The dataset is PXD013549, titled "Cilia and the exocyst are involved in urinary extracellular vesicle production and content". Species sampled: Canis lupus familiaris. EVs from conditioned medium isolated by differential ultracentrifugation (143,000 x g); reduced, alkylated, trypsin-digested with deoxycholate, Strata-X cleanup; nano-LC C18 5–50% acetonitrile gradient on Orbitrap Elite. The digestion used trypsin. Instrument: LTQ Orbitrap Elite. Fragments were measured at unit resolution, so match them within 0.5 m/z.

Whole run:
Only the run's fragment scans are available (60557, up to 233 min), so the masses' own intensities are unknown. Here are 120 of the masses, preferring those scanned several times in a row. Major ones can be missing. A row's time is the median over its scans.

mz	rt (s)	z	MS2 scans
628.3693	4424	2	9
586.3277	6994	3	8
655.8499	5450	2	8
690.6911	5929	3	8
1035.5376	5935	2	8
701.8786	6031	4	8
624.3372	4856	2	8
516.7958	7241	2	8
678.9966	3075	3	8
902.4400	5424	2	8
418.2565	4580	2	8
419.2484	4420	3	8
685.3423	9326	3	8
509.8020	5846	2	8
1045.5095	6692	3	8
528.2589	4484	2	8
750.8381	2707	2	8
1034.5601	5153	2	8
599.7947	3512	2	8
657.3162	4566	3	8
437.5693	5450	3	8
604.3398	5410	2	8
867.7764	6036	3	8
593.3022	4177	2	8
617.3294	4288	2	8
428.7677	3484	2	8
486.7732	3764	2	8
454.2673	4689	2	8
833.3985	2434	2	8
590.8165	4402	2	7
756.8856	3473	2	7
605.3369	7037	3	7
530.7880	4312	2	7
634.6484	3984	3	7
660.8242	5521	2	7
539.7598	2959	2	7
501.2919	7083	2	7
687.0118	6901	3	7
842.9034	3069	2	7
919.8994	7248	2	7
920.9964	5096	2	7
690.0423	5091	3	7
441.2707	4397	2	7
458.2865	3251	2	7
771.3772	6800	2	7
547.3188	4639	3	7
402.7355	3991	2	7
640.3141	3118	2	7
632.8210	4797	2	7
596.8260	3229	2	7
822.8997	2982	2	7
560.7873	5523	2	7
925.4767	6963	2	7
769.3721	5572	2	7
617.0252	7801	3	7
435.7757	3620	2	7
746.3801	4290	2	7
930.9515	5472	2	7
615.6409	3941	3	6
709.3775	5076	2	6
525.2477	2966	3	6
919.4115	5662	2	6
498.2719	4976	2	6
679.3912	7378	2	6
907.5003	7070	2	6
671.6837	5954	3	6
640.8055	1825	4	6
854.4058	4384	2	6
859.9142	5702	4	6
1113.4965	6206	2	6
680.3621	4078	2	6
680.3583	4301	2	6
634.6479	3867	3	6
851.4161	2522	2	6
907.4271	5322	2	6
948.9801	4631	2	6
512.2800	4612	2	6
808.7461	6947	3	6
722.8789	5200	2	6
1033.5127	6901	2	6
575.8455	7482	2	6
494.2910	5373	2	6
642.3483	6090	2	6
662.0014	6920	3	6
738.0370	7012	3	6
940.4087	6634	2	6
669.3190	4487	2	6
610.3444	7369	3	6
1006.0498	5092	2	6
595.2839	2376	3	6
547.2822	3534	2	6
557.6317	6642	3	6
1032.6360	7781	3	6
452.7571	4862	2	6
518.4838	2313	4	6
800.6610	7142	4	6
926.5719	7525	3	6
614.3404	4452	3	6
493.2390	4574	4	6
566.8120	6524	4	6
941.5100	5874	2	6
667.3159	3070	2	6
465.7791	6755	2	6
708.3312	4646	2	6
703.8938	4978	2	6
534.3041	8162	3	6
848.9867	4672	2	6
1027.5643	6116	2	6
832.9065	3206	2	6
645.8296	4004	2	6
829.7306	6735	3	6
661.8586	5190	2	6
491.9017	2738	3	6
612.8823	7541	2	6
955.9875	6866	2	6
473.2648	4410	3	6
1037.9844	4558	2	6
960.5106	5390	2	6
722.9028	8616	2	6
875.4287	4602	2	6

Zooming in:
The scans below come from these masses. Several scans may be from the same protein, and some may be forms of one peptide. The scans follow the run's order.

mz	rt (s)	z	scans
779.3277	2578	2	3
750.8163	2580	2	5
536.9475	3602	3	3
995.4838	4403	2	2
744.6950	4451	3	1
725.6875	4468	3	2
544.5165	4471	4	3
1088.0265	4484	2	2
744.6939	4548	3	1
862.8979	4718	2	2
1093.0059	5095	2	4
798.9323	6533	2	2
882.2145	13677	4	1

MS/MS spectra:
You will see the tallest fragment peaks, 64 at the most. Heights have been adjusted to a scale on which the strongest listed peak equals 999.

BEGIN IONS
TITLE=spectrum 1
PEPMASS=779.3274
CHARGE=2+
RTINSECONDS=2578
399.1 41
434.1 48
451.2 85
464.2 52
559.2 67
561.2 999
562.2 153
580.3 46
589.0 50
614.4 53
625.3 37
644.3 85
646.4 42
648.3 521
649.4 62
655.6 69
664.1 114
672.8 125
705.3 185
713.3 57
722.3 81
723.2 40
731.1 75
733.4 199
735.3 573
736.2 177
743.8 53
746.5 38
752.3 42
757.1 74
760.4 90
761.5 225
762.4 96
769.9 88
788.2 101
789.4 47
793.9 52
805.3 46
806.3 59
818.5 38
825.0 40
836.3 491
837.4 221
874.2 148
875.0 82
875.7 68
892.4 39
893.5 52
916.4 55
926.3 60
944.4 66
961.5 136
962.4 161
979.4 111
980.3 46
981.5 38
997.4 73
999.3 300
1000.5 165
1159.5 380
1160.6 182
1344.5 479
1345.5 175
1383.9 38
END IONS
Fragment assignments: 464.2 y3 +C(cam)ER, 561.2 y4 +P, 648.3 y5 +S, 735.3 y6 +S, 836.3 y7 +T, 999.3 y8 +Y, 1159.5 y9 +C(cam), 580.3 y9^2+, 644.3 y10^2+ +Q, 1344.5 y11 +G, 672.8 y11^2+, 399.1 b4, 559.2 b5 +C(cam), 722.3 b6 +Y, 997.4 b9 +TSS, 805.3 b7-H2O, 806.3 b7-NH3, 892.4 b8-H2O, 979.4 b9-H2O, 562.2 y4 iso1, 649.4 y5 iso1, 723.2 b6 iso1, 736.2 y6 iso1, 837.4 y7 iso1, 1000.5 y8 iso1, 1160.6 y9 iso1, 1345.5 y11 iso1
Best match: (cam)-GVGQC(cam)YTSSPC(cam)ER - 0.65
From: Basement membrane-specific heparan sulfate proteoglycan core protein (A0A8C0RWF7), if the peptide is right

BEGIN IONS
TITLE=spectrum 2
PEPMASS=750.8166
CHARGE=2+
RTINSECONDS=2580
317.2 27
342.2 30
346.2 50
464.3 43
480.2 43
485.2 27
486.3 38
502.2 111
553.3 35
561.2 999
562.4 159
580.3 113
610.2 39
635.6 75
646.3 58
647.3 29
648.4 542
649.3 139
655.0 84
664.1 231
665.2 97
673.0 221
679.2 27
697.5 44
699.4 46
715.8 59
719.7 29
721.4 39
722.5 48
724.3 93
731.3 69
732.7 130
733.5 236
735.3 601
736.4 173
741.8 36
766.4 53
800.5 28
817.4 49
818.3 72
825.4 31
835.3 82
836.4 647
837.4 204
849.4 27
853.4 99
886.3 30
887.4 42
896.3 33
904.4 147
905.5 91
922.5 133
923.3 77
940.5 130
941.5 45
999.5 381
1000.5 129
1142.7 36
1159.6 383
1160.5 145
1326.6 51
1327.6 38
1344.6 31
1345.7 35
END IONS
Fragment assignments: 464.3 y3 +C(cam)ER, 561.2 y4 +P, 648.4 y5 +S, 735.3 y6 +S, 836.4 y7 +T, 999.5 y8 +Y, 1159.6 y9 +C(cam), 580.3 y9^2+, 1344.6 y11 +GQ, 673.0 y11^2+, 722.5 y12^2+ +V, 342.2 b4, 502.2 b5 +C(cam), 766.4 b7 +YT, 853.4 b8 +S, 940.5 b9 +S, 818.3 y7-H2O, 485.2 b5-NH3, 835.3 b8-H2O, 922.5 b9-H2O, 825.4 a8, 741.8 p-H2O^2+, 562.4 y4 iso1, 649.3 y5 iso1, 736.4 y6 iso1, 837.4 y7 iso1, 941.5 b9 iso1, 1000.5 y8 iso1, 1160.5 y9 iso1
Best match: GVGQC(cam)YTSSPC(cam)ER - 0.99
From: Basement membrane-specific heparan sulfate proteoglycan core protein (A0A8C0RWF7)

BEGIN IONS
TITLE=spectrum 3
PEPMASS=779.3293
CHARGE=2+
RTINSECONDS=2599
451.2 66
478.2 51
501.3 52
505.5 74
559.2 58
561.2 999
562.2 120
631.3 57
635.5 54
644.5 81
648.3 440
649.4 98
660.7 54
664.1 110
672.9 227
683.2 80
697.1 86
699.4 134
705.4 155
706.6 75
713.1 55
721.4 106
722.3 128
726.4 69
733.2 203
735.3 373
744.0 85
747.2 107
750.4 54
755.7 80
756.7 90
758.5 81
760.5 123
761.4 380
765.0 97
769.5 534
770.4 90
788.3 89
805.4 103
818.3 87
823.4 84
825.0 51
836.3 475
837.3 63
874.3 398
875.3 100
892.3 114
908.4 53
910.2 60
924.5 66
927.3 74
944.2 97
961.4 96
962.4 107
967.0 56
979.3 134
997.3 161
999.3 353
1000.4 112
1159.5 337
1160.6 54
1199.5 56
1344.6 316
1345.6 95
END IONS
Relative to scan 2, the neutral mass is about 57.03 Da heavier. The peaks in common include that scan's y4, y5, y6, y7, y8, y9, y11 and y11^2+. Moved by the same mass: that scan's b5 to 559.2, b7 to 823.4, b8 to 910.2, b9 to 997.3.
Fragment assignments: 561.2 y4, 648.3 y5 +S, 735.3 y6 +S, 836.3 y7 +T, 999.3 y8 +Y, 1159.5 y9 +C(cam), 644.5 y10^2+ +Q, 1344.6 y11 +G, 672.9 y11^2+, 559.2 b5, 823.4 b7 +YT, 910.2 b8 +S, 997.3 b9 +S, 631.3 y5-NH3, 818.3 y7-H2O, 892.3 b8-H2O, 979.3 b9-H2O, 722.3 b6 or y12^2+, 562.2 y4 iso1, 649.4 y5 iso1, 837.3 y7 iso1, 1000.4 y8 iso1, 1160.6 y9 iso1, 1345.6 y11 iso1
Best match: (cam)-GVGQC(cam)YTSSPC(cam)ER - 0.65
From: Basement membrane-specific heparan sulfate proteoglycan core protein (A0A8C0RWF7), if the peptide is right

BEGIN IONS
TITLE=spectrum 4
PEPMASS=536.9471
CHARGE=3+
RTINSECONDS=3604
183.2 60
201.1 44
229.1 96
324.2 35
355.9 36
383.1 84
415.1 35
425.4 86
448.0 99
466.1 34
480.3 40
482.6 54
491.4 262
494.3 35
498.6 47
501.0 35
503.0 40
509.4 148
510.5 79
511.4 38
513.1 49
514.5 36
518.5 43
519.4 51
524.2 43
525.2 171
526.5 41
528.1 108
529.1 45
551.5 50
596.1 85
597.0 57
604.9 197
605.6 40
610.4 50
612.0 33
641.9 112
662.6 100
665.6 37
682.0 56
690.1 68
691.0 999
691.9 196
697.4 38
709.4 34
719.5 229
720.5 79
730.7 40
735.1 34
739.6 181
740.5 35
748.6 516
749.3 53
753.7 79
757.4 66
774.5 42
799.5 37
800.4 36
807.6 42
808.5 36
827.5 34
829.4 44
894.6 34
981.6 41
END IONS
Fragment assignments: 807.6 y7, 894.6 y8 +S, 448.0 y8^2+, 981.6 y9 +S, 491.4 y9^2+, 604.9 y11^2+ +QV, 662.6 y12^2+ +D, 691.0 y13^2+ +G, 748.6 y14^2+ +D, 229.1 b2 +LD, 596.1 y11-H2O^2+, 739.6 y14-H2O^2+, 383.1 b4-H2O
Best match: LDGDQVSSPHDVLVK - 0.99
From: Uridine phosphorylase 1 (UPP1, A0A8C0N440)

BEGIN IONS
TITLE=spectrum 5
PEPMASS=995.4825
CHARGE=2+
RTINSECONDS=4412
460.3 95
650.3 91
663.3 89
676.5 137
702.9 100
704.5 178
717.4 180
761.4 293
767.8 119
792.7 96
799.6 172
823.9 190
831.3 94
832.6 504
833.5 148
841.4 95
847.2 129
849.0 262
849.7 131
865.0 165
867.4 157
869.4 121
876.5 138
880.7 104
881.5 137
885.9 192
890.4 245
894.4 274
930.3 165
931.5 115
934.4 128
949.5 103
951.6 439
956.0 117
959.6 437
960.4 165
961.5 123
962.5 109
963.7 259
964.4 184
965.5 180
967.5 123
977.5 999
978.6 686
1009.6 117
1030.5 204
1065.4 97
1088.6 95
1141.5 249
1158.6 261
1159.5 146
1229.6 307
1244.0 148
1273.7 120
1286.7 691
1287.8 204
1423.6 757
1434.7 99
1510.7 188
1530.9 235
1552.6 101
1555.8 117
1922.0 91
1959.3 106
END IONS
Fragment assignments: 460.3 y4, 717.4 y6 +TR, 831.3 y7 +N, 959.6 y9 +GA, 1030.5 y10 +A, 1158.6 y11 +Q, 1229.6 y12 +A, 1286.7 y13 +G, 1423.6 y14 +H, 704.5 b6, 761.4 b7 +G, 832.6 b8 +A, 1088.6 b11 +QAG, 1273.7 b13 +AN, 1530.9 b15 +TR, 1141.5 y11-NH3, 676.5 a6, 833.5 b8 iso1, 960.4 y9 iso1, 1159.5 y11 iso1, 1287.8 y13 iso1
Best match: PLDLQHGAQAGANTRPC(cam)PS - 0.99
From: Basement membrane-specific heparan sulfate proteoglycan core protein (A0A8C0RWF7)

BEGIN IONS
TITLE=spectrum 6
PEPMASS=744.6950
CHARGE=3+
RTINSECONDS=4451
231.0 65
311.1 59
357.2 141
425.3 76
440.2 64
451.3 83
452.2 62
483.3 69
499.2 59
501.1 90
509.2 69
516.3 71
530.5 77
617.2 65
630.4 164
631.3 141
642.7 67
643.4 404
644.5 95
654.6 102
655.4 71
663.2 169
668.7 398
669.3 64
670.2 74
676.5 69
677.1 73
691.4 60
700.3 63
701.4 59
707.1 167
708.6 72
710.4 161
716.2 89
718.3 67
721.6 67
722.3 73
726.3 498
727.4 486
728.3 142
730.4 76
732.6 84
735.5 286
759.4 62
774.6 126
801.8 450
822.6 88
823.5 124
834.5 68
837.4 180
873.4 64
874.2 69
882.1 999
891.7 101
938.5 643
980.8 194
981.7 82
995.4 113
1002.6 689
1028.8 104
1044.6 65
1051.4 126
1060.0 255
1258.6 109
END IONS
Fragment assignments: 451.3 y3 +YLR, 822.6 y6 +KQD, 677.1 y10^2+, 801.8 y12^2+ +SY, 882.1 y13^2+ +C(cam), 938.5 y14^2+ +L, 1002.6 y16^2+ +GA, 668.7 y16^3+, 1060.0 y17^2+ +D, 707.1 y17^3+, 357.2 b4, 630.4 b6 +LC(cam), 891.7 b15^2+
Best match: LDGALC(cam)SYTEK(cam)DKQDYLR - 0.10 / LDGALC(cam)SYTEKDK(cam)QDYLR - 0.10 / LDGALC(cam)SYTEKD(cam)KQDYLR - 0.05 / LDGALC(cam)SYTE(cam)KDKQDYLR - 0.05
From: Uridine phosphorylase 1 (UPP1, A0A8C0N440), if the peptide is right

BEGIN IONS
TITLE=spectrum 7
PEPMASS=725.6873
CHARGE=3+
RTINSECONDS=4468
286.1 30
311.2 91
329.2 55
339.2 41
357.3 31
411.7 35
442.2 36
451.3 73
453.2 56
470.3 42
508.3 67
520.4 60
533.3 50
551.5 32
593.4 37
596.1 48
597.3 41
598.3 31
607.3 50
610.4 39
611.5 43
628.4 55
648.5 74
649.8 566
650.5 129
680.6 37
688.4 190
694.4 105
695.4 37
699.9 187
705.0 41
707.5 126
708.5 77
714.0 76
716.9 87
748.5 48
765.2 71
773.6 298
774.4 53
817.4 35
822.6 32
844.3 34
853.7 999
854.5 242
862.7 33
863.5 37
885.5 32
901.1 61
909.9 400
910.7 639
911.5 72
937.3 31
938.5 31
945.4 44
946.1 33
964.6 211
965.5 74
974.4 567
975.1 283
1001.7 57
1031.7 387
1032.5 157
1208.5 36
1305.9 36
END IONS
Fragment assignments: 451.3 y3 +YLR, 694.4 y5 +QD, 648.5 y10^2+, 773.6 y12^2+ +SY, 853.7 y13^2+ +C(cam), 909.9 y14^2+ +L, 945.4 y15^2+ +A, 974.4 y16^2+ +G, 649.8 y16^3+, 1031.7 y17^2+ +D, 688.4 y17^3+, 286.1 b3 +LDG, 357.3 b4 +A, 470.3 b5 +L, 339.2 b4-H2O, 695.4 y5 iso1
Best match: LDGALC(cam)SYTEKDKQDYLR - 0.99
From: Uridine phosphorylase 1 (UPP1, A0A8C0N440)

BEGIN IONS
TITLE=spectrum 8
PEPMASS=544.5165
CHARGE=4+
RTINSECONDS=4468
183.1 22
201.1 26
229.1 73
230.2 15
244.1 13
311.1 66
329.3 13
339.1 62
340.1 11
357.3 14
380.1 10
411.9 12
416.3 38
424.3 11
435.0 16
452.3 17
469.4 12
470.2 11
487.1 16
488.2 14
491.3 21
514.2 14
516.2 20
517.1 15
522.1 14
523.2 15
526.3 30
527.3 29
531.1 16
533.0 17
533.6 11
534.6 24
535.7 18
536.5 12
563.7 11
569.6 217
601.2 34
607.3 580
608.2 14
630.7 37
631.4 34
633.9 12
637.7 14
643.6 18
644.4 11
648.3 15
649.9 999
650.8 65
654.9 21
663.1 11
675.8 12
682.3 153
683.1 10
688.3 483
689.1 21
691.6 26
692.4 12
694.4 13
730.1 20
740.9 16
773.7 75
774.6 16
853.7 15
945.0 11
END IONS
The same neutral mass as scan 7, at another charge and at about the same time. Shared peaks include that scan's y12^2+, y16^3+ and y17^3+.
Fragment assignments: 730.1 y11^2+, 773.7 y12^2+ +S, 569.6 y13^3+ +C(cam), 607.3 y14^3+ +L, 649.9 y16^3+ +GA, 688.3 y17^3+ +D, 229.1 b2 +LD, 491.3 b9^2+, 682.3 y17-H2O^3+, 339.1 b4-H2O, 201.1 a2
Best match: LDGALC(cam)SYTEKDKQDYLR - 0.99
From: Uridine phosphorylase 1 (UPP1, A0A8C0N440)

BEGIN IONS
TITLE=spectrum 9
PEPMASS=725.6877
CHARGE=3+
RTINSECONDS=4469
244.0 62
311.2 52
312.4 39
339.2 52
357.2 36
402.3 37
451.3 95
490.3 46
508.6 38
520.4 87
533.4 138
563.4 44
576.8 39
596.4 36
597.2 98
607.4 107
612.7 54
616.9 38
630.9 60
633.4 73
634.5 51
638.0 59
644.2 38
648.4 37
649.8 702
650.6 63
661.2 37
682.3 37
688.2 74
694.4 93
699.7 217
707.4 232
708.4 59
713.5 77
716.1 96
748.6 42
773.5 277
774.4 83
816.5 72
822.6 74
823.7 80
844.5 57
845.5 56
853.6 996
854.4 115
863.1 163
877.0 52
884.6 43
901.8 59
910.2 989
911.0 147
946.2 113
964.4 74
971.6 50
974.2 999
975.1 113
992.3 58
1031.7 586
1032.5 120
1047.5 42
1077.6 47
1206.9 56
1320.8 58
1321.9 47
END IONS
The same precursor as scan 7 and at about the same time. Recurring here: scan 7's y5, y10^2+, y12^2+, y13^2+, y14^2+, y16^2+, y16^3+ and y17^2+.
Fragment assignments: 451.3 y3 +YLR, 694.4 y5 +QD, 822.6 y6 +K, 533.4 y8^2+ +KD, 648.4 y10^2+ +TE, 773.5 y12^2+ +SY, 853.6 y13^2+ +C(cam), 910.2 y14^2+ +L, 607.4 y14^3+, 974.2 y16^2+ +GA, 649.8 y16^3+, 1031.7 y17^2+ +D, 357.2 b4, 863.1 b15^2+, 1047.5 y8-H2O, 339.2 b4-H2O
Best match: LDGALC(cam)SYTEKDKQDYLR - 0.99
From: Uridine phosphorylase 1 (UPP1, A0A8C0N440)

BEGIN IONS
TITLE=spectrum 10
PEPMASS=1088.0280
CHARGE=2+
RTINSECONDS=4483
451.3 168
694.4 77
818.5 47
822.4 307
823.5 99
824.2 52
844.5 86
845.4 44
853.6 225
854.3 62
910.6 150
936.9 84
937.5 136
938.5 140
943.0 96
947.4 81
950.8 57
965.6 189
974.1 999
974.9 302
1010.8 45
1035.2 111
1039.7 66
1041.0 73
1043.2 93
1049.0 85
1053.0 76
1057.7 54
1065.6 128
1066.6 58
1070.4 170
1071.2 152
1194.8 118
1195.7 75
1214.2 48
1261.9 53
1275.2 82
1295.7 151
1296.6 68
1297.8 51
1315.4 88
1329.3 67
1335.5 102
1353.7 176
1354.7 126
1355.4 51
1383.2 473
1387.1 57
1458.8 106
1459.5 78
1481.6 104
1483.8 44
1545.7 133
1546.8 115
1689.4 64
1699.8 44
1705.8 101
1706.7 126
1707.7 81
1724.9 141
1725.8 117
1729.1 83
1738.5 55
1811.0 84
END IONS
The same neutral mass as scan 9, at another charge and at about the same time. Shared peaks include scan 9's y3, y5, y6, y13^2+ and y16^2+.
Fragment assignments: 451.3 y3 +YLR, 694.4 y5 +QD, 822.4 y6 +K, 937.5 y7 +D, 1065.6 y8 +K, 1194.8 y9 +E, 1295.7 y10 +T, 1458.8 y11 +Y, 1545.7 y12 +S, 1705.8 y13 +C(cam), 853.6 y13^2+, 974.1 y16^2+ +GAL, 1353.7 b12, 1481.6 b13 +K, 1724.9 b15 +QD, 844.5 y13-H2O^2+, 1706.7 b15-H2O, 823.5 y6 iso1, 1066.6 y8 iso1, 1195.7 y9 iso1, 1296.6 y10 iso1, 1354.7 b12 iso1, 1546.8 y12 iso1, 1707.7 b15-H2O iso1, 1725.8 b15 iso1
Best match: LDGALC(cam)SYTEKDKQDYLR - 0.99
From: Uridine phosphorylase 1 (UPP1, A0A8C0N440)

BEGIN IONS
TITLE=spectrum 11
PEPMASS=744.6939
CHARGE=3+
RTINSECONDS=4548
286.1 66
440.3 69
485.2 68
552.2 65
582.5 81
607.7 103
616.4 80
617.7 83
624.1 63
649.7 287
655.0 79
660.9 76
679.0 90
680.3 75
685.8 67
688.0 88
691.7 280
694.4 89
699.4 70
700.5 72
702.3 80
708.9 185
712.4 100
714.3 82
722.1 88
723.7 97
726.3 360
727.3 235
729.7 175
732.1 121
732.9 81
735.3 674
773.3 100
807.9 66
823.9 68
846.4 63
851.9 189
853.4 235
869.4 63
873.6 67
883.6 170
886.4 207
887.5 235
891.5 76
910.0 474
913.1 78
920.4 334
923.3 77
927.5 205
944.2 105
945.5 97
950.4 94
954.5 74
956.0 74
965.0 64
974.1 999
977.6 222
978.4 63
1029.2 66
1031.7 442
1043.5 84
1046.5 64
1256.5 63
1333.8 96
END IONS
Relative to scan 10, this peptide measures about 57.02 Da heavier. The peaks in common include scan 10's y5, y13^2+ and y16^2+.
Fragment assignments: 694.4 y5, 729.7 y11^2+, 773.3 y12^2+ +S, 853.4 y13^2+ +C(cam), 910.0 y14^2+ +L, 945.5 y15^2+ +A, 974.1 y16^2+ +G, 1031.7 y17^2+ +D, 688.0 y17^3+, 286.1 b2 +(cam)-LD, 891.5 b15^2+, 920.4 y7-NH3 or b8-NH3
Best match: (cam)-LDGALC(cam)SYTEKDKQDYLR - 0.70 / LD(cam)GALC(cam)SYTEKDKQDYLR - 0.05
From: Uridine phosphorylase 1 (UPP1, A0A8C0N440), if the peptide is right

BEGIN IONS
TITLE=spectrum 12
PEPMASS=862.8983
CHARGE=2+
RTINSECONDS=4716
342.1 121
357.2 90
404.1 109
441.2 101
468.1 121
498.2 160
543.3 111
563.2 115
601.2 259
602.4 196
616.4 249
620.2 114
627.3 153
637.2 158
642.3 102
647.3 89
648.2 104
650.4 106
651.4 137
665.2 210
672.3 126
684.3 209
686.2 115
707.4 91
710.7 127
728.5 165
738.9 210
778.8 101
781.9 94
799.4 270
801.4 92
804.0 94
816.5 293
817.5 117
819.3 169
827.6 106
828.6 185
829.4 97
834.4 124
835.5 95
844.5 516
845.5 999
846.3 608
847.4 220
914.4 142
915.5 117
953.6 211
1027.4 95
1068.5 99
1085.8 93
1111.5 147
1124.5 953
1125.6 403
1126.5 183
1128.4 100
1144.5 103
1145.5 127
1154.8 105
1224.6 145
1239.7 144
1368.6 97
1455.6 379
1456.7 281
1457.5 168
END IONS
Fragment assignments: 498.2 y3 +WHR, 627.3 y4 +E, 684.3 y5 +G, 799.4 y6 +D, 914.4 y7 +D, 1027.4 y8 +I, 1124.5 y9 +P, 620.2 y10^2+ +D, 1368.6 y11 +E, 1455.6 y12 +S, 728.5 y12^2+, 357.2 b3 +(cam)-LVS, 601.2 b5 +ED, 1125.6 y9 iso1, 1456.7 y12 iso1
Best match: (cam)-LVSEDPIDDGEWHR - 0.70
From: Basement membrane-specific heparan sulfate proteoglycan core protein (A0A8C0RWF7), if the peptide is right

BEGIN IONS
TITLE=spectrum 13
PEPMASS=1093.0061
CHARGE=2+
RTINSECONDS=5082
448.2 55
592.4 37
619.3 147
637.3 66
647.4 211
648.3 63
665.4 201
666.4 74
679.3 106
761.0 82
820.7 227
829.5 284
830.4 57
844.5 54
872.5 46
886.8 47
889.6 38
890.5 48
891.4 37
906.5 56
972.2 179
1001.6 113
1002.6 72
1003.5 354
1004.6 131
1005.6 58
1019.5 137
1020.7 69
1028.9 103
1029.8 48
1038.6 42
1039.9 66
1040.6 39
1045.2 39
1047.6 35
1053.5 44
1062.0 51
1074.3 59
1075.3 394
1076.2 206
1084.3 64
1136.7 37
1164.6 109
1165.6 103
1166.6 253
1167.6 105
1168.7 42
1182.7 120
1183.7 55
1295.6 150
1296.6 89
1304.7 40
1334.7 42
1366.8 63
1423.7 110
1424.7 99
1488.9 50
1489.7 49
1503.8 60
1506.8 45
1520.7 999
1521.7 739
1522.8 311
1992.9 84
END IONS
Fragment assignments: 448.2 y4, 679.3 y6 +C(cam)A, 906.5 y8 +NI, 1003.5 y9 +P, 1166.6 y10 +Y, 1295.6 y11 +E, 1366.8 y12 +A, 1423.7 y13 +G, 1520.7 y14 +P, 761.0 y14^2+, 829.5 y15^2+ +H, 886.8 y16^2+ +D, 972.2 y18^2+ +GL, 1028.9 y19^2+ +L, 665.4 b6, 890.5 b9 +PGA, 1019.5 b10 +E, 1182.7 b11 +Y, 1506.8 b14 +PNI, 1503.8 y14-NH3, 820.7 y15-H2O^2+, 647.4 b6-H2O, 872.5 b9-H2O, 1001.6 b10-H2O, 1164.6 b11-H2O, 1488.9 b14-H2O, 1992.9 b19-H2O, 637.3 a6, 1084.3 p-H2O^2+, 666.4 b6 iso1, 1002.6 b10-H2O iso1, 1004.6 y9 iso1, 1020.7 b10 iso1, 1167.6 y10 iso1, 1183.7 b11 iso1, 1296.6 y11 iso1, 1424.7 y13 iso1, 1521.7 y14 iso1
Best match: ELGLDHPGAEYPNIC(cam)AGTDR - 0.99
From: Uridine phosphorylase 1 (UPP1, A0A8C0N440)

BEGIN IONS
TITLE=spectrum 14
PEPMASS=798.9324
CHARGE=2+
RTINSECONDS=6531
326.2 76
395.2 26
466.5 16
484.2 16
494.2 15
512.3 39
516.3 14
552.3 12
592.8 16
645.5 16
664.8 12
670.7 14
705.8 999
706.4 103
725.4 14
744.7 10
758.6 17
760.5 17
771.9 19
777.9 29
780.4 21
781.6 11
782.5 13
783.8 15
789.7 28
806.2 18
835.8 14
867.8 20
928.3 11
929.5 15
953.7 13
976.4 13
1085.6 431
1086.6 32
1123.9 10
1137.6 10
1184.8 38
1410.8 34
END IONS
Fragment assignments: 1085.6 y9, 1184.8 y10 +V, 1410.8 y12 +PE, 705.8 y12^2+, 512.3 b5, 395.2 b4-H2O, 1086.6 y9 iso1
Best match: SVPEVPETIELEVR - 0.90
From: Basement membrane-specific heparan sulfate proteoglycan core protein (A0A8C0RWF7)

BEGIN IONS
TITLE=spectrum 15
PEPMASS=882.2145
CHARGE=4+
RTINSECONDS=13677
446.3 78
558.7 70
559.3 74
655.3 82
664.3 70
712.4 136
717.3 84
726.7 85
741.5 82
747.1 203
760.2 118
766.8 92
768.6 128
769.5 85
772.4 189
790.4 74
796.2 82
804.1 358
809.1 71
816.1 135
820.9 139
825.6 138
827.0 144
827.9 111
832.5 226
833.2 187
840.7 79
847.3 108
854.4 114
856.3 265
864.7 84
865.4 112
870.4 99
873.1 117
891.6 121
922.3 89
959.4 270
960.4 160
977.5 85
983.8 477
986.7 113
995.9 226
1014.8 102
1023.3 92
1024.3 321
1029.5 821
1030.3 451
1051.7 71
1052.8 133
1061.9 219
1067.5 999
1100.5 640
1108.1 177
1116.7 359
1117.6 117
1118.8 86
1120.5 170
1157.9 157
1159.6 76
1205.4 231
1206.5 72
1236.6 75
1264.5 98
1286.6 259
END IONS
Fragment assignments: 717.3 y6, 959.4 y9 +GAN, 1286.6 y13, 712.4 y14^2+ +H, 995.9 y19^2+, 1108.1 y21^2+ +PQ, 1205.4 y23^2+ +PP, 804.1 y23^3+, 983.8 y29^3+, 1029.5 y30^3+ +H, 664.3 b6, 891.6 b8 +AR, 446.3 b8^2+, 1116.7 b11 +PGA, 558.7 b11^2+, 768.6 b15^2+, 1051.7 b20^2+, 1120.5 b21^2+ +H, 559.3 b5-H2O, 864.7 b17-H2O^2+, 960.4 y9 iso1, 1117.6 b11 iso1
Best match: NLVLHSARPGAPPPQPLDLQHGAQAGANTRPC(cam)PS via the M+1 peak - 0.80 / NLVLHSARPGAPPPQPLDLQ(deam)HGAQAGANTRPC(cam)PS - 0.05
From: Basement membrane-specific heparan sulfate proteoglycan core protein (A0A8C0RWF7)

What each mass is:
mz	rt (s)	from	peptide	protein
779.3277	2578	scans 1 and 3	(cam)-GVGQC(cam)YTSSPC(cam)ER (uncertain)	Basement membrane-specific heparan sulfate proteoglycan core protein (A0A8C0RWF7), if the peptide is right
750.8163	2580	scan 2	GVGQC(cam)YTSSPC(cam)ER	Basement membrane-specific heparan sulfate proteoglycan core protein (A0A8C0RWF7)
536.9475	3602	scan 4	LDGDQVSSPHDVLVK	UPP1
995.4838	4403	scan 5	PLDLQHGAQAGANTRPC(cam)PS	Basement membrane-specific heparan sulfate proteoglycan core protein (A0A8C0RWF7)
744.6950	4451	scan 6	LDGALC(cam)SYTEK(cam)DKQDYLR (only a guess)	UPP1, if the peptide is right
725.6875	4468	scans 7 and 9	LDGALC(cam)SYTEKDKQDYLR	UPP1
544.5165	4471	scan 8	LDGALC(cam)SYTEKDKQDYLR	UPP1
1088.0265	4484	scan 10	LDGALC(cam)SYTEKDKQDYLR	UPP1
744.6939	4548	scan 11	(cam)-LDGALC(cam)SYTEKDKQDYLR (uncertain)	UPP1, if the peptide is right
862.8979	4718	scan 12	(cam)-LVSEDPIDDGEWHR (uncertain)	Basement membrane-specific heparan sulfate proteoglycan core protein (A0A8C0RWF7), if the peptide is right
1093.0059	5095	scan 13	ELGLDHPGAEYPNIC(cam)AGTDR	UPP1
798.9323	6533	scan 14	SVPEVPETIELEVR	Basement membrane-specific heparan sulfate proteoglycan core protein (A0A8C0RWF7)
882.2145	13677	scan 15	NLVLHSARPGAPPPQPLDLQHGAQAGANTRPC(cam)PS via the M+1 peak (uncertain)	Basement membrane-specific heparan sulfate proteoglycan core protein (A0A8C0RWF7)

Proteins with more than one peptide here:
- Scans 2, 5, 14 and 15: 4 peptides of Basement membrane-specific heparan sulfate proteoglycan core protein (A0A8C0RWF7). These scans cover residues 3785-3797, 3905-3918 and 4041-4074 of its 4074 residues. Scans 1, 3 and 12 may belong here too.
- Scans 4, 7, 8, 9, 10 and 13: 3 peptides of Uridine phosphorylase 1 (UPP1, A0A8C0N440). These scans cover residues 75-94, 220-237 and 276-290 of its 311 residues. Scans 6 and 11 may belong here too.